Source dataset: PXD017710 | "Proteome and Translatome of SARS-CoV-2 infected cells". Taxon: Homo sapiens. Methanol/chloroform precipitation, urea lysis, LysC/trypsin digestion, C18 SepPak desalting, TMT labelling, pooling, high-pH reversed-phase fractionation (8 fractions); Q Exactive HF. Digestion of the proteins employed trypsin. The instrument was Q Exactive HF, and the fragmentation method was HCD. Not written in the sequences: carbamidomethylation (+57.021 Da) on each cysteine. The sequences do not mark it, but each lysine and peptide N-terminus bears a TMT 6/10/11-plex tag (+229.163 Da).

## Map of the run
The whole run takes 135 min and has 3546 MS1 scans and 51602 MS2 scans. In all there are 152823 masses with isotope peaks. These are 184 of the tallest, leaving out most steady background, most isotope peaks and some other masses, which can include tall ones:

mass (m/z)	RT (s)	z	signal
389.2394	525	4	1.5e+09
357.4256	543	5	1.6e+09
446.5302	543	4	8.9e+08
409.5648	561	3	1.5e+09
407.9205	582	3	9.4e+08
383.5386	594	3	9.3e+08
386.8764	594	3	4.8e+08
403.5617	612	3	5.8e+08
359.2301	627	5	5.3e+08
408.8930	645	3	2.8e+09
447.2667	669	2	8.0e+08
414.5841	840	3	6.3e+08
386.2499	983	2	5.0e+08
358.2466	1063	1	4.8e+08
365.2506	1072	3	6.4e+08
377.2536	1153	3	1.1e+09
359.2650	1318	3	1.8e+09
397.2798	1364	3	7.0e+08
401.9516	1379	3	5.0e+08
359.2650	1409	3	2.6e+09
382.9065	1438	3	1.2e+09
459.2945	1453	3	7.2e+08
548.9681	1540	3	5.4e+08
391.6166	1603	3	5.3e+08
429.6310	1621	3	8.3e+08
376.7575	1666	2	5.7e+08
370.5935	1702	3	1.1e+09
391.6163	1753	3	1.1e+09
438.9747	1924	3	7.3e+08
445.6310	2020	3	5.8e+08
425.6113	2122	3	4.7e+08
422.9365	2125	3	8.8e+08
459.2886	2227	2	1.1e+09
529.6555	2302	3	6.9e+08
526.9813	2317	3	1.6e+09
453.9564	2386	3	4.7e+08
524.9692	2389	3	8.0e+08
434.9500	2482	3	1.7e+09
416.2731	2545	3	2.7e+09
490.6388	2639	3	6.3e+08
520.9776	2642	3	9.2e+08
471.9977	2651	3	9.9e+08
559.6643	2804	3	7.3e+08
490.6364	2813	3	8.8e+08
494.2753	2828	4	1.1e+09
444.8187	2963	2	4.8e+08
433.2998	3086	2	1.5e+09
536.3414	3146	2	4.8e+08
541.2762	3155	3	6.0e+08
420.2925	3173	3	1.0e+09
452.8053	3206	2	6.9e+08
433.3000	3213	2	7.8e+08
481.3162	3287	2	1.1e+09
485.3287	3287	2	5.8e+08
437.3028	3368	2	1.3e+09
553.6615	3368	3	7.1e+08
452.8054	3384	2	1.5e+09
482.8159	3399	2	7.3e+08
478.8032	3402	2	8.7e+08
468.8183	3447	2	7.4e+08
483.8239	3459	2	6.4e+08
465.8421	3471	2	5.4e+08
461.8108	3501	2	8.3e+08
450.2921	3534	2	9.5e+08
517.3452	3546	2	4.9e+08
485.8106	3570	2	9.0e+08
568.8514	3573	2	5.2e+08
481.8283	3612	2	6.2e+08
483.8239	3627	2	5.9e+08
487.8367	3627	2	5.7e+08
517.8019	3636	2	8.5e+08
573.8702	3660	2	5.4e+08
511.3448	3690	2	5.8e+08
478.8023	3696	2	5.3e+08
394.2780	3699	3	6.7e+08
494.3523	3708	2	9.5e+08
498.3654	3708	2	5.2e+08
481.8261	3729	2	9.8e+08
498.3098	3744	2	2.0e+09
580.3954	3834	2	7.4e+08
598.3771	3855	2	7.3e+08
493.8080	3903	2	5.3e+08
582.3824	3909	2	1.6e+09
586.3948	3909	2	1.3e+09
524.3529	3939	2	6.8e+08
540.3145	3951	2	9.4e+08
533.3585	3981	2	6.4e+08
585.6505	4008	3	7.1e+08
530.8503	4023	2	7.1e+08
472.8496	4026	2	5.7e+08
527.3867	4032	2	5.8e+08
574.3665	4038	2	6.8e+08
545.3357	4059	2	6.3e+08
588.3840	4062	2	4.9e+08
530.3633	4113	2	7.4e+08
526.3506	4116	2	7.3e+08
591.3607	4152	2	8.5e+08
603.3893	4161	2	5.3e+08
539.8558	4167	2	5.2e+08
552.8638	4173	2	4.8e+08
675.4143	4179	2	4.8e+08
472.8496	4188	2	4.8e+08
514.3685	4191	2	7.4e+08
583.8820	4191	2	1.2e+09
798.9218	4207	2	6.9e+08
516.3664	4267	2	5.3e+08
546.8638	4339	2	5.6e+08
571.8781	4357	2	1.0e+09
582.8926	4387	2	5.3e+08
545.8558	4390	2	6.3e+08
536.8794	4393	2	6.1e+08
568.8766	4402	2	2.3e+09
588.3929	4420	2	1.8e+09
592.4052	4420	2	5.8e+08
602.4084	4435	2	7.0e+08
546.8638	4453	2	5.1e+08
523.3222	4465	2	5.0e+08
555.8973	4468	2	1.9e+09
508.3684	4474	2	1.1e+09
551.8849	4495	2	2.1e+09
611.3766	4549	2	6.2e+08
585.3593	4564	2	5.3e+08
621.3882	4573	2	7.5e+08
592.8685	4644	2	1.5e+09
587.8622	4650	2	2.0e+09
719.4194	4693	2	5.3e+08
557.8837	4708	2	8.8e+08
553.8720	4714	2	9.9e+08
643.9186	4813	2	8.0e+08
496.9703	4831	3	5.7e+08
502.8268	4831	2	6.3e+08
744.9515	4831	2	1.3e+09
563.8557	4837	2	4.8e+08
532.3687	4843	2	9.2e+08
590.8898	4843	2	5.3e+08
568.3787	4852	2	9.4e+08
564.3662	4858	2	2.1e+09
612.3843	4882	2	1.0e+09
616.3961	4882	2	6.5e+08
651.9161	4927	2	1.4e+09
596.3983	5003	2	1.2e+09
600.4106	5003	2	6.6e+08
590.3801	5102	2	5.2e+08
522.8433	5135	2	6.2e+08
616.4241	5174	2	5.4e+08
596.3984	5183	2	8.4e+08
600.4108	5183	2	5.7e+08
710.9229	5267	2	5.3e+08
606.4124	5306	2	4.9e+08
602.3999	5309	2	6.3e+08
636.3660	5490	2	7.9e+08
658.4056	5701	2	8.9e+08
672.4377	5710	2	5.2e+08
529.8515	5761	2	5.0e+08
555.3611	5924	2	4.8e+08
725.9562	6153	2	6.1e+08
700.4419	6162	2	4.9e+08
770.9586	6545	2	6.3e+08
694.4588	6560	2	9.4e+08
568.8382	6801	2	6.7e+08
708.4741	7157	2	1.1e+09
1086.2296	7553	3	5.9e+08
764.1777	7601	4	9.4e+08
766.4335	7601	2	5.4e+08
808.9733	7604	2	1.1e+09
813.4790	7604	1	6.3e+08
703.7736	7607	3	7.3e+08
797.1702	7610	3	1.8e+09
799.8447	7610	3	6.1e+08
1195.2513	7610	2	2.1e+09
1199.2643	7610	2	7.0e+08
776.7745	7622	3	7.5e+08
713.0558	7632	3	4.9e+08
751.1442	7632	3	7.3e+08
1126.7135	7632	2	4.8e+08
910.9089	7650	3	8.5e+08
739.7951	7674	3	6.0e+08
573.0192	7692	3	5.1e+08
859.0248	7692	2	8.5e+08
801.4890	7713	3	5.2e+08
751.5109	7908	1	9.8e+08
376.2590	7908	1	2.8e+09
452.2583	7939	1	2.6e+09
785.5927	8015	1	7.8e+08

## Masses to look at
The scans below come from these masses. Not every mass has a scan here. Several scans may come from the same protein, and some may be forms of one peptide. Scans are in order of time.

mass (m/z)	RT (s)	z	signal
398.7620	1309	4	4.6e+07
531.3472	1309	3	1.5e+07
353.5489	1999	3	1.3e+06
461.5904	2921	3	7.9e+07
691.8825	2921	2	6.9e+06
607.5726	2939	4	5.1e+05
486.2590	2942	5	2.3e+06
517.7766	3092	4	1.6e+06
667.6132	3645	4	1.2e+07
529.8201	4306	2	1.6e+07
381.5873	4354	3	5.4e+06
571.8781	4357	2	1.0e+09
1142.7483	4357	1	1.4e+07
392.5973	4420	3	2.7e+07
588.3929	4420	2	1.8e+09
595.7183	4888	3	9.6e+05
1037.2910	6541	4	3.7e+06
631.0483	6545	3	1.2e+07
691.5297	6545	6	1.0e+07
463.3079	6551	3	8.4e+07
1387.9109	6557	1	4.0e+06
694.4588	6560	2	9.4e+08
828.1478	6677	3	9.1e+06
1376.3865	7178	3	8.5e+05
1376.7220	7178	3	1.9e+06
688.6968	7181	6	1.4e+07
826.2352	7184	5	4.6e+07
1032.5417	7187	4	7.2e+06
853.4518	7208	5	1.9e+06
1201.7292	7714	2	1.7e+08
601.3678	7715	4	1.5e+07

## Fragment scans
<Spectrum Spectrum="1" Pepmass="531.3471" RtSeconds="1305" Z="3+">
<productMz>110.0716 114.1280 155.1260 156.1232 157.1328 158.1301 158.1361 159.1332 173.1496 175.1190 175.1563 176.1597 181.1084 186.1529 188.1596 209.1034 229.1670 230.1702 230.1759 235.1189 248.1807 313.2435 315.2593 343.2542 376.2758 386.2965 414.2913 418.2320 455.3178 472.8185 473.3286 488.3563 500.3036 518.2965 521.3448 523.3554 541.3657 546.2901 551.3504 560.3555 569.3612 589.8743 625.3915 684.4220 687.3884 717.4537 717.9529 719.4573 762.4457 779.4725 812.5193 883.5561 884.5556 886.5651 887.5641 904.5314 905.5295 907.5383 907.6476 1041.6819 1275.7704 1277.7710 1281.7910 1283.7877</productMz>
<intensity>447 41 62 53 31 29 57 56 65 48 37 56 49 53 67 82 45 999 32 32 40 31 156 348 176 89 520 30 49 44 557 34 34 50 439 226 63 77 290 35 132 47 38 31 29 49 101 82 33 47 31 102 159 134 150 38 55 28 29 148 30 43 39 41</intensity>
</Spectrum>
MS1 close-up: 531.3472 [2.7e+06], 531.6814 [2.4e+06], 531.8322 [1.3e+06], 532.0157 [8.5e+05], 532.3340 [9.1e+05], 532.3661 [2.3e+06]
Assignments: 376.2758 y1 +K; 473.3286 y2 +P; 472.8185 y4(2+) +NK; 1041.6819 y5 +P; 521.3448 y5(2+); 589.8743 y6(2+) +H; 625.3915 y7(2+) +A; 343.2542 b1 +L; 414.2913 b2 +A; 551.3504 b3 +H; 762.4457 b5 +PN; 560.3555 b6(2+) +K; 455.3178 y2-H2O; 315.2593 a1; 386.2965 a2; 523.3554 a3; 181.1084 int. AH-CO; 209.1034 int. AH; 235.1189 int. HP; 569.3612 int. PNK; 110.0716 imm H; 230.1702 whole tag
Candidate sequences: {"LAHPNKPK": "confident"}

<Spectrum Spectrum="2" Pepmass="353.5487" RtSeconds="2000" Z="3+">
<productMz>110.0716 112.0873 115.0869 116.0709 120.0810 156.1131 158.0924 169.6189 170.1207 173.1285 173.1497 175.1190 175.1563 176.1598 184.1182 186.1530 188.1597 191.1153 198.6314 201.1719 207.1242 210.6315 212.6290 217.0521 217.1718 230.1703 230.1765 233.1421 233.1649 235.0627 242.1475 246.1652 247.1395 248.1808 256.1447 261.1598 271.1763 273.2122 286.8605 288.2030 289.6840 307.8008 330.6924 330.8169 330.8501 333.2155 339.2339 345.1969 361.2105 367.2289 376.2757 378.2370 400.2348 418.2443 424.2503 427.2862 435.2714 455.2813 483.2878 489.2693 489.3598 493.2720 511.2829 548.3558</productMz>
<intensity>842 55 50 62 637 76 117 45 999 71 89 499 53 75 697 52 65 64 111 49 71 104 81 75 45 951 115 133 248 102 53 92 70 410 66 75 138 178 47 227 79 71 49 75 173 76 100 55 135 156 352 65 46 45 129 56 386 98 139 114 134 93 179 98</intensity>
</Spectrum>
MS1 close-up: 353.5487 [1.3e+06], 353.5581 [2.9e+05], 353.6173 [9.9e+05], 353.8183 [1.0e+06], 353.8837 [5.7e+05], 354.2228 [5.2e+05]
Assignments: 175.1190 y1 +R; 288.2030 y2 +L; 435.2714 y3 +F; 548.3558 y4 +L; 367.2289 b1 +H; 184.1182 b1(2+); 424.2503 b2 +G; 212.6290 b2(2+); 511.2829 b3 +S; 256.1447 b3(2+); 158.0924 y1-NH3; 271.1763 y2-NH3; 418.2443 y3-NH3; 493.2720 b3-H2O; 247.1395 b3-H2O(2+); 339.2339 a1; 483.2878 a3; 233.1649 int. LF-CO; 261.1598 int. LF; 110.0716 imm H; 112.0873 imm R-NH3; 120.0810 imm F; 230.1703 whole tag
Candidate sequences: {"HGSLFLR": "confident"}

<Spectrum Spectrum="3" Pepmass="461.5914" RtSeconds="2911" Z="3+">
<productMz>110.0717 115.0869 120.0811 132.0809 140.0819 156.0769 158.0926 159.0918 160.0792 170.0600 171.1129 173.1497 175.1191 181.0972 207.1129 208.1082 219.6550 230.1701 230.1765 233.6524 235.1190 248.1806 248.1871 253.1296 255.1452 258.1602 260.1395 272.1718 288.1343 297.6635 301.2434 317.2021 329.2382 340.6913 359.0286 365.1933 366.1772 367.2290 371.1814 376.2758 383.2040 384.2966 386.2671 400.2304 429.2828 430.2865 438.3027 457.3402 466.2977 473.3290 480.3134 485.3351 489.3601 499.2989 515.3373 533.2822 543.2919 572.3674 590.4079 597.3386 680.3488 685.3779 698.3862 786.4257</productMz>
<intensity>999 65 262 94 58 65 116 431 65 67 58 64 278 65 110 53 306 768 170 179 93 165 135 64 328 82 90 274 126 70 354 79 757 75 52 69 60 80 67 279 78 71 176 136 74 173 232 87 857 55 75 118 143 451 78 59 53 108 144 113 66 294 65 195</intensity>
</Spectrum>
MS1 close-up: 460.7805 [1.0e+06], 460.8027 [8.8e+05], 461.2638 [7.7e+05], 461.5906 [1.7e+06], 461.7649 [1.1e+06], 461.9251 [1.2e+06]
Assignments: 175.1191 y1 +R; 272.1718 y2 +P; 400.2304 y3 +Q; 499.2989 y4 +V; 685.3779 y5 +W; 786.4257 y6 +T; 329.2382 b1 +V; 466.2977 b2 +H; 233.6524 b2(2+); 597.3386 b3 +M; 698.3862 b4 +T; 158.0926 y1-NH3; 255.1452 y2-NH3; 383.2040 y3-NH3; 340.6913 b4-H2O(2+); 301.2434 a1; 438.3027 a2; 260.1395 int. TW-CO; 288.1343 int. TW; 110.0717 imm H; 159.0918 imm W; 230.1701 whole tag
Candidate sequences: {"VHMTWVQPR": "confident"}

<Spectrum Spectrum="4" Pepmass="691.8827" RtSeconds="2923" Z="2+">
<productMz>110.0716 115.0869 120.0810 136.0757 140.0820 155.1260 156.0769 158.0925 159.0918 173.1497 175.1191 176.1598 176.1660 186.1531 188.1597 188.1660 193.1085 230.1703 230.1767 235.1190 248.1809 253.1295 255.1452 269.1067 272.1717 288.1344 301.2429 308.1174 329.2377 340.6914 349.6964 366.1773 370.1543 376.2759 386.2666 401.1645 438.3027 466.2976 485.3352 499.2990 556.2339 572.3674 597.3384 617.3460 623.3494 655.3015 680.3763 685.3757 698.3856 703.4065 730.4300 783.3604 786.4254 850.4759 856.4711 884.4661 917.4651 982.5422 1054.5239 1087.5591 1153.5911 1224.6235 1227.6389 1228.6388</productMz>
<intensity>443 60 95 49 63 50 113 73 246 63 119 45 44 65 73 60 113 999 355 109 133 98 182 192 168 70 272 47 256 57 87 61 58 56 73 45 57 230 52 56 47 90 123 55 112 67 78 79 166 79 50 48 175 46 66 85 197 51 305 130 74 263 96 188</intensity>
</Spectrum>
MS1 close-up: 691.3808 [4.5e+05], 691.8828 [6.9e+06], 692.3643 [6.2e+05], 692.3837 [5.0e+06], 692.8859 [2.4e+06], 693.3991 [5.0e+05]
The same neutral mass as scan 3, at another charge and at about the same time. The peaks in common include that scan's b2, b3, b4, y1, y2, y4, y5 and y6.
Assignments: 175.1191 y1 +R; 272.1717 y2 +P; 499.2990 y4 +VQ; 685.3757 y5 +W; 786.4254 y6 +T; 917.4651 y7 +M; 1054.5239 y8 +H; 329.2377 b1 +V; 466.2976 b2 +H; 597.3384 b3 +M; 698.3856 b4 +T; 349.6964 b4(2+); 884.4661 b5 +W; 158.0925 y1-NH3; 255.1452 y2-NH3; 680.3763 b4-H2O; 340.6914 b4-H2O(2+); 301.2429 a1; 438.3027 a2; 856.4711 a5; 269.1067 int. HM; 288.1344 int. TW; 370.1543 int. HMT; 556.2339 int. HMTW; 110.0716 imm H; 159.0918 imm W; 230.1703 whole tag
Candidate sequences: {"VHMTWVQPR": "confident"}

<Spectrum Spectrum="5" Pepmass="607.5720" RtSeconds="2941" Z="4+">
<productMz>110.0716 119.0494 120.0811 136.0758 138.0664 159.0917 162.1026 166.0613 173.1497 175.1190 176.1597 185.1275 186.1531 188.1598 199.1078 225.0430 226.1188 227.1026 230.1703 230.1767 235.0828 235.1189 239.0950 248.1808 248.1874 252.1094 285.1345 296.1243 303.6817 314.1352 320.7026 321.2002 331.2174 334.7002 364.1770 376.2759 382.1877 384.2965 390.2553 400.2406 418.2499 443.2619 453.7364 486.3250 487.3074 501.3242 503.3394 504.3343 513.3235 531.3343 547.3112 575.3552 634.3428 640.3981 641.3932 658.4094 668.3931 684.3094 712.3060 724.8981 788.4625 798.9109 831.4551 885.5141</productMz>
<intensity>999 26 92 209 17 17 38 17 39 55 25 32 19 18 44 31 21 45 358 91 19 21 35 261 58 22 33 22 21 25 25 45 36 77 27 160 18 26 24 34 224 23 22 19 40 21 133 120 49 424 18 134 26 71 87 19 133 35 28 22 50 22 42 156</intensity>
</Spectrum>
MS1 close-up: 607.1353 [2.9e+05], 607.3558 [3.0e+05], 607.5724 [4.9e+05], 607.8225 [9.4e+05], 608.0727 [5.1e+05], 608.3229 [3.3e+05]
Assignments: 376.2759 y1 +K; 504.3343 y2 +Q; 641.3932 y3 +H; 321.2002 y3(2+); 788.4625 y4 +F; 885.5141 y5 +P; 443.2619 y5(2+); 798.9109 y11(2+); 331.2174 b1 +T; 418.2499 b2 +S; 531.3343 b3 +L; 668.3931 b4 +H; 334.7002 b4(2+); 831.4551 b5 +Y; 486.3250 y2-H2O; 487.3074 y2-NH3; 400.2406 b2-H2O; 513.3235 b3-H2O; 390.2553 a2; 503.3394 a3; 640.3981 a4; 199.1078 int. PE-CO; 227.1026 int. PE; 235.1189 int. HP; 252.1094 int. NH; 285.1345 int. FH; 296.1243 int. PES-H2O; 314.1352 int. PES; 382.1877 int. HPF; 712.3060 int. PESFNH; 110.0716 imm H; 120.0811 imm F; 136.0758 imm Y; 230.1703 whole tag
Candidate sequences: {"TSLHYPESFNHPFHQK": "confident"}

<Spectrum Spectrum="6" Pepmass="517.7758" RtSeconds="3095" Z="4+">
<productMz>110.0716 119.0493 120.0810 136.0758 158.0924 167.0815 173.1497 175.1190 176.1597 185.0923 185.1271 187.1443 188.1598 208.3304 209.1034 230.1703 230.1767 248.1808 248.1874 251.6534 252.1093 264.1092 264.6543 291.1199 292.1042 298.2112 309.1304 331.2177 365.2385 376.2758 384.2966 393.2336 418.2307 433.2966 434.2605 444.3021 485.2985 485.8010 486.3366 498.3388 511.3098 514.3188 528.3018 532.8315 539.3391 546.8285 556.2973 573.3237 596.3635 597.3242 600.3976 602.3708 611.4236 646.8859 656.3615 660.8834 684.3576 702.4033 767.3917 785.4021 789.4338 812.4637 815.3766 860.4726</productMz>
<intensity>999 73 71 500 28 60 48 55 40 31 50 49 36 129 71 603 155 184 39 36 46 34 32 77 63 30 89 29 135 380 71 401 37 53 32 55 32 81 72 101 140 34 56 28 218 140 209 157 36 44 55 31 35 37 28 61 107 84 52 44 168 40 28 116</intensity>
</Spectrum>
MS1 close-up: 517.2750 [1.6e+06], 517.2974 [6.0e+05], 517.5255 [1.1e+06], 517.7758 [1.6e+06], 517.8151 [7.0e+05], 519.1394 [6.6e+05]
Assignments: 376.2758 y1 +K; 539.3391 y2 +Y; 702.4033 y3 +Y; 789.4338 y4 +S; 860.4726 y5 +A; 393.2336 b1 +Y; 556.2973 b2 +Y; 684.3576 b3 +Q; 785.4021 b4 +T; 767.3917 b4-H2O; 365.2385 a1; 528.3018 a2; 656.3615 a3; 209.1034 int. HA; 252.1093 int. NH; 309.1304 int. GNH; 110.0716 imm H; 136.0758 imm Y; 230.1703 whole tag
Candidate sequences: {"YYQTIGNHASYYK selected as M+2": "confident"}

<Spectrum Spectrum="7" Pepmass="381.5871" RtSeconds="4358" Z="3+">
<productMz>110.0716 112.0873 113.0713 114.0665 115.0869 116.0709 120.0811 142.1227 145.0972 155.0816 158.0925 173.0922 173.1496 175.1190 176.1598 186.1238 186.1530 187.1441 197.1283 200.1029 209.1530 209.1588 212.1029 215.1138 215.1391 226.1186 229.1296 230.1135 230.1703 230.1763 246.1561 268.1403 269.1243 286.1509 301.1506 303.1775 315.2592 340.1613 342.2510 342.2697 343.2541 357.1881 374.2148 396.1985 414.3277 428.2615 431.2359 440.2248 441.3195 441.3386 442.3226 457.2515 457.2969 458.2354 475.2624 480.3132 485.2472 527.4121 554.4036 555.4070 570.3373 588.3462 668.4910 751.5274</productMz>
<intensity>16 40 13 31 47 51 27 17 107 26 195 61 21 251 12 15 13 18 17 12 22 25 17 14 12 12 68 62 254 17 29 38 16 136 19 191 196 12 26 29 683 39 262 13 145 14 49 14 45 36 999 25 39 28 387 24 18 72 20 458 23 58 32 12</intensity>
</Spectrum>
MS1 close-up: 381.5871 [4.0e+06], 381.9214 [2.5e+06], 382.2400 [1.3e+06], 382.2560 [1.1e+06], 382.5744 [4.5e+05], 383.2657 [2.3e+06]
Assignments: 175.1190 y1 +R; 246.1561 y2 +A; 303.1775 y3 +G; 374.2148 y4 +A; 475.2624 y5 +T; 588.3462 y6 +I; 343.2541 b1 +L; 442.3226 b2 +V; 555.4070 b3 +I; 668.4910 b4 +I; 158.0925 y1-NH3; 229.1296 y2-NH3; 286.1509 y3-NH3; 357.1881 y4-NH3; 457.2515 y5-H2O; 458.2354 y5-NH3; 570.3373 y6-H2O; 751.5274 b5-H2O; 315.2592 a1; 414.3277 a2; 527.4121 a3; 145.0972 int. TA-CO; 155.0816 int. TA-H2O; 173.0922 int. TA; 187.1441 int. IT-CO; 197.1283 int. IT-H2O; 200.1029 int. AGA; 212.1029 int. TAG-H2O; 215.1391 int. IT; 230.1135 int. TAG; 301.1506 int. TAGA; 112.0873 imm R-NH3; 230.1703 whole tag
Candidate sequences: {"LVIITAGAR": "confident"}

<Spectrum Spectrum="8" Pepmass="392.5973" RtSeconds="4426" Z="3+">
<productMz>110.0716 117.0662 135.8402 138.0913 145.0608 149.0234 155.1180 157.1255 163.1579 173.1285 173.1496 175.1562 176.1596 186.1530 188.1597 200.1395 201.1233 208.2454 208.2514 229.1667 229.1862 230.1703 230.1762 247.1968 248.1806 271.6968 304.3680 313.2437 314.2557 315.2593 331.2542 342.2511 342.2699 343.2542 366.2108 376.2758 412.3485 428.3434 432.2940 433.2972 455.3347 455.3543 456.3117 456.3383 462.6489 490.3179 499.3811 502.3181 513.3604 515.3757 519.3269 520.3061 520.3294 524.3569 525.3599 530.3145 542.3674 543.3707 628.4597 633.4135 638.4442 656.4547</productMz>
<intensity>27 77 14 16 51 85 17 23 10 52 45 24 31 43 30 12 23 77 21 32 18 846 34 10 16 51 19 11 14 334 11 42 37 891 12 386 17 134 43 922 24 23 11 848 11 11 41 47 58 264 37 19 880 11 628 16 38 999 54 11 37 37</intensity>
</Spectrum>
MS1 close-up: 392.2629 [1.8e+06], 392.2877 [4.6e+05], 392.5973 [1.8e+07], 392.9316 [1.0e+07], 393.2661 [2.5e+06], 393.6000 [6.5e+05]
Assignments: 376.2758 y1 +K; 433.2972 y2 +G; 520.3294 y3 +S; 633.4135 y4 +I; 343.2542 b1 +L; 456.3383 b2 +L; 543.3707 b3 +S; 656.4547 b4 +I; 502.3181 y3-H2O; 525.3599 b3-H2O; 638.4442 b4-H2O; 315.2593 a1; 428.3434 a2; 515.3757 a3; 628.4597 a4; 117.0662 int. SG-CO; 145.0608 int. SG; 173.1285 int. LS-CO; 201.1233 int. LS; 230.1703 whole tag
Candidate sequences: {"LLSISGK": "possible", "LLSLSGK": "possible"}

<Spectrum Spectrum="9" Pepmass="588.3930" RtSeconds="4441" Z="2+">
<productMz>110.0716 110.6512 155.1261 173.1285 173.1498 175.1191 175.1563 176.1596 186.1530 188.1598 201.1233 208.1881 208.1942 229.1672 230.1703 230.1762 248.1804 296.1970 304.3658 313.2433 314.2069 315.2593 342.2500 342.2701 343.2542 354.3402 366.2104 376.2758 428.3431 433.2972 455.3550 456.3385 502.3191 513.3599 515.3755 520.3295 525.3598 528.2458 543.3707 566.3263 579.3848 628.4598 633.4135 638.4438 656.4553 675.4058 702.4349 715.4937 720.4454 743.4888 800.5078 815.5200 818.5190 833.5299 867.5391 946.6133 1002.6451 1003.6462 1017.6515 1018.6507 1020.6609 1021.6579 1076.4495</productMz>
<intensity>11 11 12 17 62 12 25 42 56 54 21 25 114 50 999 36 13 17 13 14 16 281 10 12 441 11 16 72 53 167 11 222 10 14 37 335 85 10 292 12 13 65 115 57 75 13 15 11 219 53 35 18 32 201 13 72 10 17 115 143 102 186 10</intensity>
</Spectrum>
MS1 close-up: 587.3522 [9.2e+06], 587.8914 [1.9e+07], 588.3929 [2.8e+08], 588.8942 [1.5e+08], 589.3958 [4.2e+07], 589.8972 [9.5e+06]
Assignments: 376.2758 y1 +K; 433.2972 y2 +G; 520.3295 y3 +S; 633.4135 y4 +I; 720.4454 y5 +S; 833.5299 y6 +L; 343.2542 b1 +L; 456.3385 b2 +L; 543.3707 b3 +S; 656.4553 b4 +I; 743.4888 b5 +S; 800.5078 b6 +G; 502.3191 y3-H2O; 702.4349 y5-H2O; 815.5200 y6-H2O; 525.3598 b3-H2O; 638.4438 b4-H2O; 315.2593 a1; 428.3431 a2; 515.3755 a3; 628.4598 a4; 715.4937 a5; 579.3848 precursor-H2O(2+); 173.1285 int. LS-CO; 201.1233 int. LS; 296.1970 int. LSI-H2O; 314.2069 int. LSI; 230.1703 whole tag
Candidate sequences: {"LLSISGK": "possible", "LLSLSGK": "possible"}

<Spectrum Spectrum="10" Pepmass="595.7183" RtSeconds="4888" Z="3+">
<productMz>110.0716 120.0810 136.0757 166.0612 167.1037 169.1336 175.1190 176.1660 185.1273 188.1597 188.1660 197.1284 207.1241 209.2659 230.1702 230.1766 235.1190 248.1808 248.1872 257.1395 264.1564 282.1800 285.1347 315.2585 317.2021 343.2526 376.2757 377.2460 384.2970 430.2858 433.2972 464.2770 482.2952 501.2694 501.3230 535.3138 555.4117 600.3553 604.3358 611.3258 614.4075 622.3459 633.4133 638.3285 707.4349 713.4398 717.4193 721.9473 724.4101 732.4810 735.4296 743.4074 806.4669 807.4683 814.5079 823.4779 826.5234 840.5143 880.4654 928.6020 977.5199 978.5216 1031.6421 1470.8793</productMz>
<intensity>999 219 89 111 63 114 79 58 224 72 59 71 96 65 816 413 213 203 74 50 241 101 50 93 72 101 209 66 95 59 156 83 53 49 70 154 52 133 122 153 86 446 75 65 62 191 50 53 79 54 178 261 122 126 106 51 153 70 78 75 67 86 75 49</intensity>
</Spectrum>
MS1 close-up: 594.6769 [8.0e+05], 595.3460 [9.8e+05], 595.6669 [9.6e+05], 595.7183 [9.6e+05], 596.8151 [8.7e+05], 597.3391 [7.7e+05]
Assignments: 376.2757 y1 +K; 433.2972 y2 +G; 633.4133 y4 +SL; 732.4810 y5 +V; 928.6020 y7 +PV; 721.9473 y12(2+); 343.2526 b1 +I; 501.3230 b3 +AS; 614.4075 b4 +L; 713.4398 y12-NH3(2+); 840.5143 b6-NH3; 315.2585 a1; 230.1702 whole tag
Candidate sequences: {"IASLSRPVVSLGK": "confident"}

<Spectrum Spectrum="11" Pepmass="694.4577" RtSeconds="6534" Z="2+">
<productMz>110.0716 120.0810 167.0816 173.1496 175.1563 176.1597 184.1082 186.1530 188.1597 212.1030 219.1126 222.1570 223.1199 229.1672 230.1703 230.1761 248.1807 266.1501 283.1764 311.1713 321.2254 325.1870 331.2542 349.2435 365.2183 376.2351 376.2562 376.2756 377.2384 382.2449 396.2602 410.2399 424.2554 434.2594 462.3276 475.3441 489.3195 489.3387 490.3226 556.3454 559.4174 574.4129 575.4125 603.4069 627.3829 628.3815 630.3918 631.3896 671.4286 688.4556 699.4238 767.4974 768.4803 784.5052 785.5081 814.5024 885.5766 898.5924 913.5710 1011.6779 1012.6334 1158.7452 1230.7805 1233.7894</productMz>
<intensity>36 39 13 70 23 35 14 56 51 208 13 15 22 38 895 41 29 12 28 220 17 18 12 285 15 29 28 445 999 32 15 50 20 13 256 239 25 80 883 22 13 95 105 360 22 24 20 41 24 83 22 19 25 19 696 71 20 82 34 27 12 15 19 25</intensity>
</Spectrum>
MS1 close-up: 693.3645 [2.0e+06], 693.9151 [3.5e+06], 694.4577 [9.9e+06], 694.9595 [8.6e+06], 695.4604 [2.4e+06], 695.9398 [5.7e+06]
Assignments: 376.2756 y1 +K; 475.3441 y2 +V; 574.4129 y3 +V; 688.4556 y4 +N; 785.5081 y5 +P; 898.5924 y6 +I; 1011.6779 y7 +I; 377.2384 b1 +F; 490.3226 b2 +I; 603.4069 b3 +I; 814.5024 b5 +PN; 913.5710 b6 +V; 1012.6334 b7 +V; 671.4286 y4-NH3; 768.4803 y5-NH3; 349.2435 a1; 462.3276 a2; 575.4125 a3; 885.5766 a6; 184.1082 int. PN-CO; 212.1030 int. PN; 311.1713 int. PNV; 325.1870 int. IPN; 410.2399 int. PNVV; 424.2554 int. IPNV; 120.0810 imm F; 230.1703 whole tag
Candidate sequences: {"FIIPNVVK": "confident"}

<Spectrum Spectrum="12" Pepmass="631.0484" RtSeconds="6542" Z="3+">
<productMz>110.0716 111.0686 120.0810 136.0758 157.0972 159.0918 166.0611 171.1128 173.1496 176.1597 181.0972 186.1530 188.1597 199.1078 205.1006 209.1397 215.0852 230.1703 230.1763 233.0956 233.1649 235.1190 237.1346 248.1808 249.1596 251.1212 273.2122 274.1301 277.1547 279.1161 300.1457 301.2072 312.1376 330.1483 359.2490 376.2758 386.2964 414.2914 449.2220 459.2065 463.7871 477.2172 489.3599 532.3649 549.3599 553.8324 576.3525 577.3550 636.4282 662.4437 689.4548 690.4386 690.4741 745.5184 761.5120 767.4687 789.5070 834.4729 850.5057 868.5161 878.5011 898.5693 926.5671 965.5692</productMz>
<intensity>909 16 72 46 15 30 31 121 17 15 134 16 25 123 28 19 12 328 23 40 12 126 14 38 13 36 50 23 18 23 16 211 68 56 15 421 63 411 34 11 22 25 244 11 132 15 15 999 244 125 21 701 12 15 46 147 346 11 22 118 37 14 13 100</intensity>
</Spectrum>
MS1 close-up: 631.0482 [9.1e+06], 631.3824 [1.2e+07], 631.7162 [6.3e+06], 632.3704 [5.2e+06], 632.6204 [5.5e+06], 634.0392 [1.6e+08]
Assignments: 376.2758 y1 +K; 489.3599 y2 +I; 636.4282 y3 +F; 767.4687 y4 +M; 868.5161 y5 +T; 965.5692 y6 +P; 301.2072 b1 +A; 414.2914 b2 +L; 577.3550 b3 +Y; 690.4386 b4 +I; 789.5070 b5 +V; 926.5671 b6 +H; 463.7871 b6(2+); 359.2490 y1-NH3; 850.5057 y5-H2O; 553.8324 b8-H2O(2+); 273.2122 a1; 386.2964 a2; 549.3599 a3; 662.4437 a4; 761.5120 a5; 898.5693 a6; 171.1128 int. PT-CO; 181.0972 int. PT-H2O; 199.1078 int. PT; 205.1006 int. TM-CO; 209.1397 int. VH-CO; 215.0852 int. TM-H2O; 233.0956 int. TM; 235.1190 int. HP; 237.1346 int. VH; 249.1596 int. LY-CO; 251.1212 int. MF-CO; 277.1547 int. LY; 279.1161 int. MF; 312.1376 int. PTM-H2O; 330.1483 int. PTM; 477.2172 int. PTMF; 110.0716 imm H; 120.0810 imm F; 136.0758 imm Y; 230.1703 whole tag
Candidate sequences: {"ALYIVHPTMFIK": "confident"}

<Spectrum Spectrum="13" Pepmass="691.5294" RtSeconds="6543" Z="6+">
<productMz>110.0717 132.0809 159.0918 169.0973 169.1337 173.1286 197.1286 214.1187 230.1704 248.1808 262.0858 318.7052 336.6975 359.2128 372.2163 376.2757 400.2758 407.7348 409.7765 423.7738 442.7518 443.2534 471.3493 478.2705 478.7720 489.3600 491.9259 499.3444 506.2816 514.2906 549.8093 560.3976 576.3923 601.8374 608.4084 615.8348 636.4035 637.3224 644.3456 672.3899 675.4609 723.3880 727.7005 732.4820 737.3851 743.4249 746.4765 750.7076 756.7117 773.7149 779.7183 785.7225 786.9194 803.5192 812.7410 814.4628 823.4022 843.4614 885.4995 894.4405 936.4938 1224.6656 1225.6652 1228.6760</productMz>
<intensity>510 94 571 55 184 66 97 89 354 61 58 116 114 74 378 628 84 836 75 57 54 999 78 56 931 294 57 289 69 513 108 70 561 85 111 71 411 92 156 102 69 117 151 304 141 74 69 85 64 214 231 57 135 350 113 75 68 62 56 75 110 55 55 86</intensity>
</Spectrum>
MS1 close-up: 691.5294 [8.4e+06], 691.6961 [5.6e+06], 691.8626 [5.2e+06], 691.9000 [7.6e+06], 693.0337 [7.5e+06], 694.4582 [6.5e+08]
Assignments: 376.2757 y1 +K; 489.3600 y2 +L; 576.3923 y3 +S; 675.4609 y4 +V; 732.4820 y5 +G; 803.5192 y6 +A; 400.2758 b2 +LG; 499.3444 b3 +V; 636.4035 b4 +H; 318.7052 b4(2+); 423.7738 b6(2+) +PL; 615.8348 b9(2+) +SCH; 644.3456 b10(2+) +G; 737.3851 b11(2+) +W; 491.9259 b11(3+); 786.9194 b12(2+) +V; 843.4614 b13(2+) +L; 936.4938 b15(2+) +GE; 727.7005 b18(3+) +HGD; 756.7117 b19(3+) +S; 785.7225 b20(3+) +S; 601.8374 y10-H2O(2+); 471.3493 a3; 608.4084 a4; 169.1337 int. VP-CO; 197.1286 int. VP; 214.1187 int. NV; 262.0858 int. M[Oxidation]N; 110.0717 imm H; 159.0918 imm W; 230.1704 whole tag
Candidate sequences: {"LGVHPLSCHGWVLGEHGDSSVPVWSGM[Oxidation]NVAGVSLK selected as M+1": "probable"}

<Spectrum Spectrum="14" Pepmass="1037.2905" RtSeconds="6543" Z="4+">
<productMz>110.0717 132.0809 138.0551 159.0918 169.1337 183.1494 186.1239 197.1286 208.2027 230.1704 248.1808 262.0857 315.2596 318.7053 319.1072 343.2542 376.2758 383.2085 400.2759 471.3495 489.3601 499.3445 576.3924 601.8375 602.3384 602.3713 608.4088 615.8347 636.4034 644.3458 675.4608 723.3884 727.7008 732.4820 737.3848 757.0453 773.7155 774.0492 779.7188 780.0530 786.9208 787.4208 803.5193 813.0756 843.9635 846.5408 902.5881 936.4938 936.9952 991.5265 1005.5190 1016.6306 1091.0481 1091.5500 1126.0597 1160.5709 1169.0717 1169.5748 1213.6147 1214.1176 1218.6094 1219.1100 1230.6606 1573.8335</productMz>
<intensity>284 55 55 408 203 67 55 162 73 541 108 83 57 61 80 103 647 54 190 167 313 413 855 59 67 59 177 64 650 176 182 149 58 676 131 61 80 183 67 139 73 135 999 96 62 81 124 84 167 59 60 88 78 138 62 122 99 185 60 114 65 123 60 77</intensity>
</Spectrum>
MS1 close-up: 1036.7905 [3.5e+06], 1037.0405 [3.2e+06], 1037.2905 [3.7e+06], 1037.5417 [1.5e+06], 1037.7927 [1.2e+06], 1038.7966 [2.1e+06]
Assignments: 376.2758 y1 +K; 489.3601 y2 +L; 576.3924 y3 +S; 675.4608 y4 +V; 732.4820 y5 +G; 803.5193 y6 +A; 902.5881 y7 +V; 1016.6306 y8 +N; 343.2542 b1 +L; 400.2759 b2 +G; 499.3445 b3 +V; 636.4034 b4 +H; 318.7053 b4(2+); 846.5408 b6 +PL; 1230.6606 b9 +SCH; 615.8347 b9(2+); 644.3458 b10(2+) +G; 737.3848 b11(2+) +W; 786.9208 b12(2+) +V; 936.4938 b15(2+) +LGE; 1091.0481 b18(2+) +HGD; 727.7008 b18(3+); 601.8375 y10-H2O(2+); 602.3384 y10-NH3(2+); 1169.0717 b20-H2O(2+); 1218.6094 b21-H2O(2+); 315.2596 a1; 471.3495 a3; 608.4088 a4; 169.1337 int. VP-CO; 197.1286 int. VP; 262.0857 int. M[Oxidation]N; 319.1072 int. GM[Oxidation]N; 383.2085 int. PVW; 110.0717 imm H; 159.0918 imm W; 230.1704 whole tag; 787.4208 b12(2+) M+1; 936.9952 b15(2+) M+1; 1091.5500 b18(2+) M+1; 1169.5748 b20-H2O(2+) M+1; 1219.1100 b21-H2O(2+) M+1
Candidate sequences: {"LGVHPLSCHGWVLGEHGDSSVPVWSGM[Oxidation]NVAGVSLK selected as M+3": "probable"}

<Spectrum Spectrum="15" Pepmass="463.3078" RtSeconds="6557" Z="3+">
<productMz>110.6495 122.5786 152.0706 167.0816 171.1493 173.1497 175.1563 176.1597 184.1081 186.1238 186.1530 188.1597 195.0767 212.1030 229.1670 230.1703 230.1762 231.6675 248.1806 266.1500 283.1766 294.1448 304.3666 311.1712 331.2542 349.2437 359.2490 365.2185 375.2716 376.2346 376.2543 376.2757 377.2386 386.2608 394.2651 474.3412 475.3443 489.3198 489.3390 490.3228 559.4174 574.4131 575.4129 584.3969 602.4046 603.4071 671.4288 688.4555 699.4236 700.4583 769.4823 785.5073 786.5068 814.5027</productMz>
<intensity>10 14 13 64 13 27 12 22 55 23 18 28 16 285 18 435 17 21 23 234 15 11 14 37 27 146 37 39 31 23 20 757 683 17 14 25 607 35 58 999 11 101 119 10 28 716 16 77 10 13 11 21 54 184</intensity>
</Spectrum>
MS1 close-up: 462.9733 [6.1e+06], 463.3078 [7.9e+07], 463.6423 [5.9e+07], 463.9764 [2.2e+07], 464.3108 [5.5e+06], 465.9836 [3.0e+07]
Same neutral mass as scan 11, at another charge and at about the same time. Shared peaks include scan 11's b2, b3, b5, y1, y2, y3, y4 and y5.
Assignments: 376.2757 y1 +K; 475.3443 y2 +V; 574.4131 y3 +V; 688.4555 y4 +N; 785.5073 y5 +P; 377.2386 b1 +F; 490.3228 b2 +I; 603.4071 b3 +I; 700.4583 b4 +P; 814.5027 b5 +N; 359.2490 y1-NH3; 671.4288 y4-NH3; 349.2437 a1; 575.4129 a3; 786.5068 a5; 184.1081 int. PN-CO; 212.1030 int. PN; 311.1712 int. PNV; 230.1703 whole tag
Candidate sequences: {"FIIPNVVK": "confident"}

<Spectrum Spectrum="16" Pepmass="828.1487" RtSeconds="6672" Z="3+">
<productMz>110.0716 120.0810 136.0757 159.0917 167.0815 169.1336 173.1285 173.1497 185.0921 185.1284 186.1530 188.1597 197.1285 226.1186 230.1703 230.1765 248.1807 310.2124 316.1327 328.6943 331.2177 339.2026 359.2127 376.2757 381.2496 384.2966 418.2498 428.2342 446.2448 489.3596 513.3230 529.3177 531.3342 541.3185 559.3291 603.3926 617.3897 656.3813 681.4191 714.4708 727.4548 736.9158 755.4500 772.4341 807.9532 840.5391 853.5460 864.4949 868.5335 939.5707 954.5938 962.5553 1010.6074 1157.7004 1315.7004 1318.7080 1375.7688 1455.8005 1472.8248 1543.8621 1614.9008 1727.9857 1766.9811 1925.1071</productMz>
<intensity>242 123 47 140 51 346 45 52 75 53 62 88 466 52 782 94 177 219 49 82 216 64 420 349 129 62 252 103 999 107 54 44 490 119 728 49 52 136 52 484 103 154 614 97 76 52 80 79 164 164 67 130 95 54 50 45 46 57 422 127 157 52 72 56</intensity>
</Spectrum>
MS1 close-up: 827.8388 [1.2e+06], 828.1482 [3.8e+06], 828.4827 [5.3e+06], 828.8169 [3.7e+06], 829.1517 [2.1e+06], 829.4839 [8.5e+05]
Assignments: 376.2757 y1 +K; 489.3596 y2 +I; 714.4708 y4 +PQ; 1157.7004 y7 +WTR; 1375.7688 y9 +SM; 1472.8248 y10 +P; 736.9158 y10(2+); 1543.8621 y11 +A; 772.4341 y11(2+); 1614.9008 y12 +A; 807.9532 y12(2+); 1727.9857 y13 +I; 864.4949 y13(2+); 962.5553 y15(2+) +PV; 359.2127 b1 +E; 446.2448 b2 +S; 559.3291 b3 +L; 656.3813 b4 +P; 755.4500 b5 +V; 868.5335 b6 +I; 939.5707 b7 +A; 1010.6074 b8 +A; 853.5460 y5-NH3; 954.5938 y6-NH3; 1455.8005 y10-NH3; 428.2342 b2-H2O; 541.3185 b3-H2O; 331.2177 a1; 418.2498 a2; 531.3342 a3; 727.4548 a5; 840.5391 a6; 167.0815 int. PS-H2O; 169.1336 int. PV-CO; 185.0921 int. PS; 185.1284 int. IA; 197.1285 int. PV; 226.1186 int. PQ; 310.2124 int. LPV; 316.1327 int. PSM; 339.2026 int. PQI; 381.2496 int. PVIA; 159.0917 imm W; 230.1703 whole tag
Candidate sequences: {"ESLPVIAAPSMWTRPQIK": "confident"}

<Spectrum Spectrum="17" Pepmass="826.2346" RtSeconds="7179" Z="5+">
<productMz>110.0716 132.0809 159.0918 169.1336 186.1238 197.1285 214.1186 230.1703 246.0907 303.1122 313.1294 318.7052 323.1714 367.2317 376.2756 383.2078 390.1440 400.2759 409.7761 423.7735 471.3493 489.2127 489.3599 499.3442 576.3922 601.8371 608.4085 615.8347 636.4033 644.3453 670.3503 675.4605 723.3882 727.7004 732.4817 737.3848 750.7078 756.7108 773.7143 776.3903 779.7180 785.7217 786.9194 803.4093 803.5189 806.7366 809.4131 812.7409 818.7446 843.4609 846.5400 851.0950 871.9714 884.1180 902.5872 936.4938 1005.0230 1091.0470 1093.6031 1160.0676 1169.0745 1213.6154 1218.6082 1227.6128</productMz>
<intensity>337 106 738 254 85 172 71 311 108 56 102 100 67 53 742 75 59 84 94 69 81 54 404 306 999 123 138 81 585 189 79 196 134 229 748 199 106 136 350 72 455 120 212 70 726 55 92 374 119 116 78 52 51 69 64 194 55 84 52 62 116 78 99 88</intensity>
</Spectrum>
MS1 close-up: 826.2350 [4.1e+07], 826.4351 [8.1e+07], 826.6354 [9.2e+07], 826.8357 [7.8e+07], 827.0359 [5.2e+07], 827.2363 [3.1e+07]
Assignments: 376.2756 y1 +K; 489.3599 y2 +L; 576.3922 y3 +S; 675.4605 y4 +V; 732.4817 y5 +G; 803.5189 y6 +A; 902.5872 y7 +V; 400.2759 b2 +LG; 499.3442 b3 +V; 636.4033 b4 +H; 318.7052 b4(2+); 367.2317 b5(2+) +P; 846.5400 b6 +L; 423.7735 b6(2+); 1093.6031 b8 +SC; 615.8347 b9(2+) +H; 644.3453 b10(2+) +G; 737.3848 b11(2+) +W; 786.9194 b12(2+) +V; 843.4609 b13(2+) +L; 871.9714 b14(2+) +G; 936.4938 b15(2+) +E; 1005.0230 b16(2+) +H; 670.3503 b16(3+); 1091.0470 b18(2+) +GD; 727.7004 b18(3+); 756.7108 b19(3+) +S; 785.7217 b20(3+) +S; 1227.6128 b21(2+) +V; 818.7446 b21(3+); 851.0950 b22(3+) +P; 884.1180 b23(3+) +V; 1169.0745 b20-H2O(2+); 1218.6082 b21-H2O(2+); 471.3493 a3; 608.4085 a4; 169.1336 int. VP-CO; 186.1238 int. NV-CO; 197.1285 int. VP; 214.1186 int. NV; 246.0907 int. MN; 303.1122 int. GMN; 383.2078 int. PVW; 390.1440 int. SGMN; 110.0716 imm H; 159.0918 imm W; 230.1703 whole tag
Candidate sequences: {"LGVHPLSCHGWVLGEHGDSSVPVWSGMNVAGVSLK": "confident"}

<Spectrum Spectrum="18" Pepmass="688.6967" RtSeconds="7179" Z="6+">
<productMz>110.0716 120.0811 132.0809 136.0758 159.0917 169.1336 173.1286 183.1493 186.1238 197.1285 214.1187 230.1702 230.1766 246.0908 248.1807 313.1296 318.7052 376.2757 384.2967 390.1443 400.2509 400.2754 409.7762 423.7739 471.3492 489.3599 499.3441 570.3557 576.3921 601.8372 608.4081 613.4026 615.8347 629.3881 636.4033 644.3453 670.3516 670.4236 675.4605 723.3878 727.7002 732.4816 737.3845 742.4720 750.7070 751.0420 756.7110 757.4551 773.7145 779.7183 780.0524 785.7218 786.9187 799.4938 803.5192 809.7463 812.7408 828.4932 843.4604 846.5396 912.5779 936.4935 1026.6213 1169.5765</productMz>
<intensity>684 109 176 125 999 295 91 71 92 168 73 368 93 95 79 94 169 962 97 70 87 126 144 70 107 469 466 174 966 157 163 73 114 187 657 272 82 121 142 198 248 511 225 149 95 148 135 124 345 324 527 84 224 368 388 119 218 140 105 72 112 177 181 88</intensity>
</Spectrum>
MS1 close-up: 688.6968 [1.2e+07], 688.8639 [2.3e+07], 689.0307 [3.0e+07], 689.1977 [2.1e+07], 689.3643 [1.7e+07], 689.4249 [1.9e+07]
Same neutral mass as scan 17, at another charge and at about the same time. Recurring here: that scan's b19(3+), b20(3+), y1, y2, y3, y4, y5 and y6.
Assignments: 376.2757 y1 +K; 489.3599 y2 +L; 576.3921 y3 +S; 675.4605 y4 +V; 732.4816 y5 +G; 803.5192 y6 +A; 400.2754 b2 +LG; 499.3441 b3 +V; 636.4033 b4 +H; 318.7052 b4(2+); 846.5396 b6 +PL; 423.7739 b6(2+); 615.8347 b9(2+) +SCH; 644.3453 b10(2+) +G; 737.3845 b11(2+) +W; 786.9187 b12(2+) +V; 843.4604 b13(2+) +L; 936.4935 b15(2+) +GE; 670.3516 b16(3+) +H; 727.7002 b18(3+) +GD; 756.7110 b19(3+) +S; 785.7218 b20(3+) +S; 471.3492 a3; 608.4081 a4; 169.1336 int. VP-CO; 186.1238 int. NV-CO; 197.1285 int. VP; 214.1187 int. NV; 246.0908 int. MN; 390.1443 int. SGMN; 110.0716 imm H; 159.0917 imm W; 230.1702 whole tag
Candidate sequences: {"LGVHPLSCHGWVLGEHGDSSVPVWSGMNVAGVSLK": "confident"}

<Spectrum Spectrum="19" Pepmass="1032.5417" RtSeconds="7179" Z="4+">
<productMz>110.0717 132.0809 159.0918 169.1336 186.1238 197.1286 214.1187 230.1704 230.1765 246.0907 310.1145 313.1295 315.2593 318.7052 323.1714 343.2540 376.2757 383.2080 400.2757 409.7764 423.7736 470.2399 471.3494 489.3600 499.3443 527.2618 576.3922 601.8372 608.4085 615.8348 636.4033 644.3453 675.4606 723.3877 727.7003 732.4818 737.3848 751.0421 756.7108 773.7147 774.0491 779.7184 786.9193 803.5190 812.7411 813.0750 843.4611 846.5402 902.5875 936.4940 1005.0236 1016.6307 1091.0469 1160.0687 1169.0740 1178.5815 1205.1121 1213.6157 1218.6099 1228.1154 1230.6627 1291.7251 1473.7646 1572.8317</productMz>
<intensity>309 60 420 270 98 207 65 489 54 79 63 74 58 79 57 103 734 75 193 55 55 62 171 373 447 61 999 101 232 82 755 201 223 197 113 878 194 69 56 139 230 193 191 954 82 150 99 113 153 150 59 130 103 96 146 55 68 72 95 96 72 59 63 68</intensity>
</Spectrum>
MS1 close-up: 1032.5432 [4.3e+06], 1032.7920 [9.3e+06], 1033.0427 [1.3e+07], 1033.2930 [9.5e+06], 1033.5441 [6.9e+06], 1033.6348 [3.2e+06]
Same neutral mass as scan 17, in a different charge state and at about the same time. The peaks in common include scan 17's b19(3+), y1, y2, y3, y4, y5, y6 and y7.
Assignments: 376.2757 y1 +K; 489.3600 y2 +L; 576.3922 y3 +S; 675.4606 y4 +V; 732.4818 y5 +G; 803.5190 y6 +A; 902.5875 y7 +V; 1016.6307 y8 +N; 1291.7251 y11 +SGM; 343.2540 b1 +L; 400.2757 b2 +G; 499.3443 b3 +V; 636.4033 b4 +H; 318.7052 b4(2+); 846.5402 b6 +PL; 423.7736 b6(2+); 1230.6627 b9 +SCH; 615.8348 b9(2+); 644.3453 b10(2+) +G; 1473.7646 b11 +W; 737.3848 b11(2+); 1572.8317 b12 +V; 786.9193 b12(2+); 843.4611 b13(2+) +L; 936.4940 b15(2+) +GE; 1005.0236 b16(2+) +H; 1091.0469 b18(2+) +GD; 727.7003 b18(3+); 756.7108 b19(3+) +S; 1169.0740 b20-H2O(2+); 1218.6099 b21-H2O(2+); 315.2593 a1; 471.3494 a3; 608.4085 a4; 169.1336 int. VP-CO; 186.1238 int. NV-CO; 197.1286 int. VP; 214.1187 int. NV; 246.0907 int. MN; 310.1145 int. HGD; 383.2080 int. PVW; 470.2399 int. PVWS; 527.2618 int. PVWSG; 110.0717 imm H; 159.0918 imm W; 230.1704 whole tag
Candidate sequences: {"LGVHPLSCHGWVLGEHGDSSVPVWSGMNVAGVSLK": "confident"}

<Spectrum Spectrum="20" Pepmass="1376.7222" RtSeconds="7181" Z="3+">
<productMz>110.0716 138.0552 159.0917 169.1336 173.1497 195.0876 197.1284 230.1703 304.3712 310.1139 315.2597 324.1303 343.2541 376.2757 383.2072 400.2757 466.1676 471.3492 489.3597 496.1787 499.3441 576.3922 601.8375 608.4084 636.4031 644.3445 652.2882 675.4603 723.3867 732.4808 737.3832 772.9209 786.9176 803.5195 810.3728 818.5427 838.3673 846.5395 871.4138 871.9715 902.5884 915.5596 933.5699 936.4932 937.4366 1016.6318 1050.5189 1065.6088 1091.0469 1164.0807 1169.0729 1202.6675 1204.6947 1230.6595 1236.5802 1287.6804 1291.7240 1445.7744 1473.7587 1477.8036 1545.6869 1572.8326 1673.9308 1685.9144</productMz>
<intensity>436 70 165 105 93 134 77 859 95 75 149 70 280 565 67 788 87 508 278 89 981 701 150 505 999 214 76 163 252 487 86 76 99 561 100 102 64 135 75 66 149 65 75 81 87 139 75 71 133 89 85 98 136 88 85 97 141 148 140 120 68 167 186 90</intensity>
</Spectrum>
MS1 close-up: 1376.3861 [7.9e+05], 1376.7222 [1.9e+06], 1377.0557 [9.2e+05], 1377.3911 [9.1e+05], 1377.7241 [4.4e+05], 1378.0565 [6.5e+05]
Assignments: 376.2757 y1 +K; 489.3597 y2 +L; 576.3922 y3 +S; 675.4603 y4 +V; 732.4808 y5 +G; 803.5195 y6 +A; 902.5884 y7 +V; 1016.6318 y8 +N; 1204.6947 y10 +GM; 1291.7240 y11 +S; 1477.8036 y12 +W; 1673.9308 y14 +PV; 343.2541 b1 +L; 400.2757 b2 +G; 499.3441 b3 +V; 636.4031 b4 +H; 846.5395 b6 +PL; 933.5699 b7 +S; 1230.6595 b9 +CH; 1287.6804 b10 +G; 644.3445 b10(2+); 1473.7587 b11 +W; 737.3832 b11(2+); 1572.8326 b12 +V; 786.9176 b12(2+); 1685.9144 b13 +L; 871.9715 b14(2+) +G; 936.4932 b15(2+) +E; 1091.0469 b18(2+) +HGD; 915.5596 b7-H2O; 1169.0729 b20-H2O(2+); 315.2597 a1; 471.3492 a3; 608.4084 a4; 818.5427 a6; 1202.6675 a9; 1445.7744 a11; 169.1336 int. VP-CO; 195.0876 int. HG; 197.1284 int. VP; 310.1139 int. HGD; 324.1303 int. GEH; 383.2072 int. PVW; 652.2882 int. PLSCHG; 110.0716 imm H; 159.0917 imm W; 230.1703 whole tag
Candidate sequences: {"LGVHPLSCHGWVLGEHGDSSVPVWSGMNVAGVSLK selected as M+1": "confident"}

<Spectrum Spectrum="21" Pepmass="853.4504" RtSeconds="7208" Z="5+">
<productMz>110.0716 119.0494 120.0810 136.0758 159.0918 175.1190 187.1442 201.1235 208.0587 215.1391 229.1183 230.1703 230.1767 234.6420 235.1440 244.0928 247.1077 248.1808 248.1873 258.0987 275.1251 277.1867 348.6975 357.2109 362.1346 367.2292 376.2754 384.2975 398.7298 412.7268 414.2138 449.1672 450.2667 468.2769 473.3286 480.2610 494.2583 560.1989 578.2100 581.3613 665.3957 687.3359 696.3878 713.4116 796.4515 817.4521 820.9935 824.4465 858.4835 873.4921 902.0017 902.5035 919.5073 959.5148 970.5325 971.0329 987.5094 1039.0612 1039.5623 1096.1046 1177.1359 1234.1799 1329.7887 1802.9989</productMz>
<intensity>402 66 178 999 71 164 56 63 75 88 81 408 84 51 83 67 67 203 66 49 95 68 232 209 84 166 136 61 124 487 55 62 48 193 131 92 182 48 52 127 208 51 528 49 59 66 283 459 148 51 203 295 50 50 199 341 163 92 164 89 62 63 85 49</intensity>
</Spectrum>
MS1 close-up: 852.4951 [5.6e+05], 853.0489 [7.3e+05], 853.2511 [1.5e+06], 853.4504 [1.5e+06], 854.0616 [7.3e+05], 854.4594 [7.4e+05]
Assignments: 175.1190 y1 +R; 858.4835 y7; 1329.7887 y9 +NK; 665.3957 y9(2+); 873.4921 y13(2+); 1802.9989 y14 +G; 902.0017 y14(2+); 970.5325 y15(2+) +H; 1039.0612 y16(2+) +H; 1177.1359 y18(2+) +YL; 367.2292 b1 +H; 468.2769 b2 +T; 234.6420 b2(2+); 581.3613 b3 +L; 696.3878 b4 +D; 348.6975 b4(2+); 824.4465 b5 +Q; 412.7268 b5(2+); 987.5094 b6 +Y; 494.2583 b6(2+); 450.2667 b2-H2O; 796.4515 a5; 959.5148 a6; 187.1442 int. TL-CO; 201.1235 int. SL; 215.1391 int. TL; 229.1183 int. LD; 244.0928 int. DQ; 275.1251 int. HH; 414.2138 int. YLH; 110.0716 imm H; 136.0758 imm Y; 159.0918 imm W; 230.1703 whole tag; 902.5035 y14(2+) M+1; 971.0329 y15(2+) M+1; 1039.5623 y16(2+) M+1
Candidate sequences: {"HTLDQYVESDYTLLYLHHGLTSDNKPSLSWLR selected as M+3": "probable"}

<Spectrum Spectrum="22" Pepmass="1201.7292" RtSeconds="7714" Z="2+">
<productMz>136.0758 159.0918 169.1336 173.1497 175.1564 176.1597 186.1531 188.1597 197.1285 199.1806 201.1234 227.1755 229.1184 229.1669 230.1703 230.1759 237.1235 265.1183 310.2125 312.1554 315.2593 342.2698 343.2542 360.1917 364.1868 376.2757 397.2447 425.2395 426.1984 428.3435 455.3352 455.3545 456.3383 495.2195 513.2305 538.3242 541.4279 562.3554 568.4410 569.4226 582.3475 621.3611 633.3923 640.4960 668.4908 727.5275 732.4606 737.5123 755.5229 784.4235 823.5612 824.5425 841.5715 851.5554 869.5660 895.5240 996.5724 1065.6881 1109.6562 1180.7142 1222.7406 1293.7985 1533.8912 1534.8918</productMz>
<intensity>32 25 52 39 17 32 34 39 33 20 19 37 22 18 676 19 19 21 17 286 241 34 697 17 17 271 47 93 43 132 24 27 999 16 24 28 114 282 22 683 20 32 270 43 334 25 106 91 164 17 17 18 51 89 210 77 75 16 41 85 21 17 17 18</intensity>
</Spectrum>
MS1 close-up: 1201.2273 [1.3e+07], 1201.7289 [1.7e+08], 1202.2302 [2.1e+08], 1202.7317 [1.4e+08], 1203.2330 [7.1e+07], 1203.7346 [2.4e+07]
Assignments: 376.2757 y1 +K; 562.3554 y2 +W; 633.3923 y3 +A; 732.4606 y4 +V; 895.5240 y5 +Y; 996.5724 y6 +T; 1109.6562 y7 +L; 1222.7406 y8 +I; 1533.8912 y11 +PVD; 343.2542 b1 +L; 456.3383 b2 +L; 569.4226 b3 +I; 668.4908 b4 +V; 755.5229 b5 +S; 869.5660 b6 +N; 1065.6881 b8 +PV; 1180.7142 b9 +D; 1293.7985 b10 +I; 737.5123 b5-H2O; 851.5554 b6-H2O; 315.2593 a1; 428.3435 a2; 541.4279 a3; 640.4960 a4; 727.5275 a5; 841.5715 a6; 169.1336 int. PV-CO; 197.1285 int. PV; 199.1806 int. LI-CO; 201.1234 int. DI-CO; 227.1755 int. LI; 229.1184 int. DI; 237.1235 int. TY-CO; 265.1183 int. TY; 312.1554 int. PVD; 364.1868 int. TYV; 425.2395 int. PVDI; 426.1984 int. NPVD; 538.3242 int. PVDIL; 136.0758 imm Y; 159.0918 imm W; 230.1703 whole tag; 1534.8918 y11 M+1
Candidate sequences: {"LLIVSNPVDILTYVAWK": "probable", "LIIVSNPVDILTYVAWK": "unlikely"}

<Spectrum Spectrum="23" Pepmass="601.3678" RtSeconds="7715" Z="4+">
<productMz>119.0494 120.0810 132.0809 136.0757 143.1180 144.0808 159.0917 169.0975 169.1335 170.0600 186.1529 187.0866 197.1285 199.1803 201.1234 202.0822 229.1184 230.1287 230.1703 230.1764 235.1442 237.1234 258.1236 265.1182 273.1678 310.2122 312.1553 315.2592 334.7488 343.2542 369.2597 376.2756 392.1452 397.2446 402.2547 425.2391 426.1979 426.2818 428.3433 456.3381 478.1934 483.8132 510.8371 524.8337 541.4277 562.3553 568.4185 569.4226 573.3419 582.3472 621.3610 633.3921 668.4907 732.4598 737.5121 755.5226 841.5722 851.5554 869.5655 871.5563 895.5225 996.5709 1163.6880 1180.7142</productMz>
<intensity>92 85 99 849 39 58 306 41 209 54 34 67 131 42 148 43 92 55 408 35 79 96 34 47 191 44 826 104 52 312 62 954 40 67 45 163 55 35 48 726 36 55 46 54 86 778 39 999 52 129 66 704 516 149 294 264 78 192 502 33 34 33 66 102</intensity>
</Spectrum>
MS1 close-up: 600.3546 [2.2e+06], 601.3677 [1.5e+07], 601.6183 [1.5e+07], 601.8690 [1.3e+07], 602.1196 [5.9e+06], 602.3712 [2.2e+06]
Same neutral mass as scan 22, in a different charge state and at about the same time. The peaks in common include that scan's b6, b9, y1, y2, y3, y4, y5 and y6.
Assignments: 376.2756 y1 +K; 562.3553 y2 +W; 633.3921 y3 +A; 732.4598 y4 +V; 895.5225 y5 +Y; 996.5709 y6 +T; 343.2542 b1 +L; 456.3381 b2 +L; 569.4226 b3 +I; 668.4907 b4 +V; 755.5226 b5 +S; 869.5655 b6 +N; 1180.7142 b9 +PVD; 273.1678 y2-NH3(2+); 737.5121 b5-H2O; 851.5554 b6-H2O; 1163.6880 b9-NH3; 315.2592 a1; 428.3433 a2; 541.4277 a3; 841.5722 a6; 169.1335 int. PV-CO; 197.1285 int. PV; 201.1234 int. DI-CO; 202.0822 int. SN; 229.1184 int. DI; 230.1287 int. AW-CO; 237.1234 int. TY-CO; 258.1236 int. AW; 265.1182 int. TY; 312.1553 int. PVD; 425.2391 int. PVDI; 426.1979 int. NPVD; 136.0757 imm Y; 159.0917 imm W; 230.1703 whole tag
Candidate sequences: {"LLIVSNPVDILTYVAWK": "probable", "LIIVSNPVDILTYVAWK": "unlikely"}

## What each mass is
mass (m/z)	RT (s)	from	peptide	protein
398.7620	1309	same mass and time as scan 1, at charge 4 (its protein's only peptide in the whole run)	LAHPNKPK	JPT2 (rests on one peptide)
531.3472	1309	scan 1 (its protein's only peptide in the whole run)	LAHPNKPK	JPT2 (rests on one peptide)
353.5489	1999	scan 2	HGSLFLR	LDHA
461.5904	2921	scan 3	VHMTWVQPR	PSMD13
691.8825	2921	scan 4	VHMTWVQPR	PSMD13
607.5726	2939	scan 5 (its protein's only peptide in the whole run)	TSLHYPESFNHPFHQK	TRAPPC8 (rests on one peptide)
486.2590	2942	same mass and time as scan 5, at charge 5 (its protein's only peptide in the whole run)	TSLHYPESFNHPFHQK	TRAPPC8 (rests on one peptide)
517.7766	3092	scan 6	YYQTIGNHASYYK selected as M+2	PSMD13
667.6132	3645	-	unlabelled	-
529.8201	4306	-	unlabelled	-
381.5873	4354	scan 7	LVIITAGAR	LDHA (or a close relative)
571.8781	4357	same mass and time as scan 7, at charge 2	LVIITAGAR	LDHA (or a close relative)
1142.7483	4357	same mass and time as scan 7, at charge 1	LVIITAGAR	LDHA (or a close relative)
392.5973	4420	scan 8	LLSISGK (I or L uncertain)	NPM1 (or a close relative)
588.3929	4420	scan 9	LLSISGK (I or L uncertain)	NPM1 (or a close relative)
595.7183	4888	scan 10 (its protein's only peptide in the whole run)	IASLSRPVVSLGK	ECHDC3 (rests on one peptide)
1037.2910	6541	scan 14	LGVHPLSCHGWVLGEHGDSSVPVWSGM[Oxidation]NVAGVSLK selected as M+3	LDHA
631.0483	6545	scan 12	ALYIVHPTMFIK	ARHGAP1
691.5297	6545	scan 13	LGVHPLSCHGWVLGEHGDSSVPVWSGM[Oxidation]NVAGVSLK selected as M+1	LDHA
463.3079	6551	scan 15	FIIPNVVK	LDHA
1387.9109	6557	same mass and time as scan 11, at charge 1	FIIPNVVK	LDHA
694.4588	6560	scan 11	FIIPNVVK	LDHA
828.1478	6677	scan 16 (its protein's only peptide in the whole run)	ESLPVIAAPSMWTRPQIK	ACBD3 (rests on one peptide)
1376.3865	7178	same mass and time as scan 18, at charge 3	LGVHPLSCHGWVLGEHGDSSVPVWSGMNVAGVSLK	LDHA
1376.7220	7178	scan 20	LGVHPLSCHGWVLGEHGDSSVPVWSGMNVAGVSLK selected as M+1	LDHA
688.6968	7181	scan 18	LGVHPLSCHGWVLGEHGDSSVPVWSGMNVAGVSLK	LDHA
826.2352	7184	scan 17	LGVHPLSCHGWVLGEHGDSSVPVWSGMNVAGVSLK	LDHA
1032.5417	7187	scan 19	LGVHPLSCHGWVLGEHGDSSVPVWSGMNVAGVSLK	LDHA
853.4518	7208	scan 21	HTLDQYVESDYTLLYLHHGLTSDNKPSLSWLR selected as M+3	ARHGAP1
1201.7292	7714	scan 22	LLIVSNPVDILTYVAWK	LDHA (or a close relative)
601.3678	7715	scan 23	LLIVSNPVDILTYVAWK	LDHA (or a close relative)

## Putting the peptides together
- Scans 2, 7, 11, 13, 14, 15, 17, 18, 19, 20, 22 and 23: 5 peptides of L-lactate dehydrogenase A chain (LDHA, P00338). These scans cover residues 67-73, 91-99, 119-126, 133-149 and 178-212 of its 332 residues. 2 of the peptides could also come from a close relative.
- Scans 3, 4 and 6: 2 peptides of 26S proteasome non-ATPase regulatory subunit 13 (PSMD13, Q9UNM6). These scans cover residues 162-174 and 331-339 of its 376 residues.
- Scans 12 and 21: 2 peptides of Rho GTPase-activating protein 1 (ARHGAP1, Q07960). These scans cover residues 110-141 and 157-168 of its 439 residues.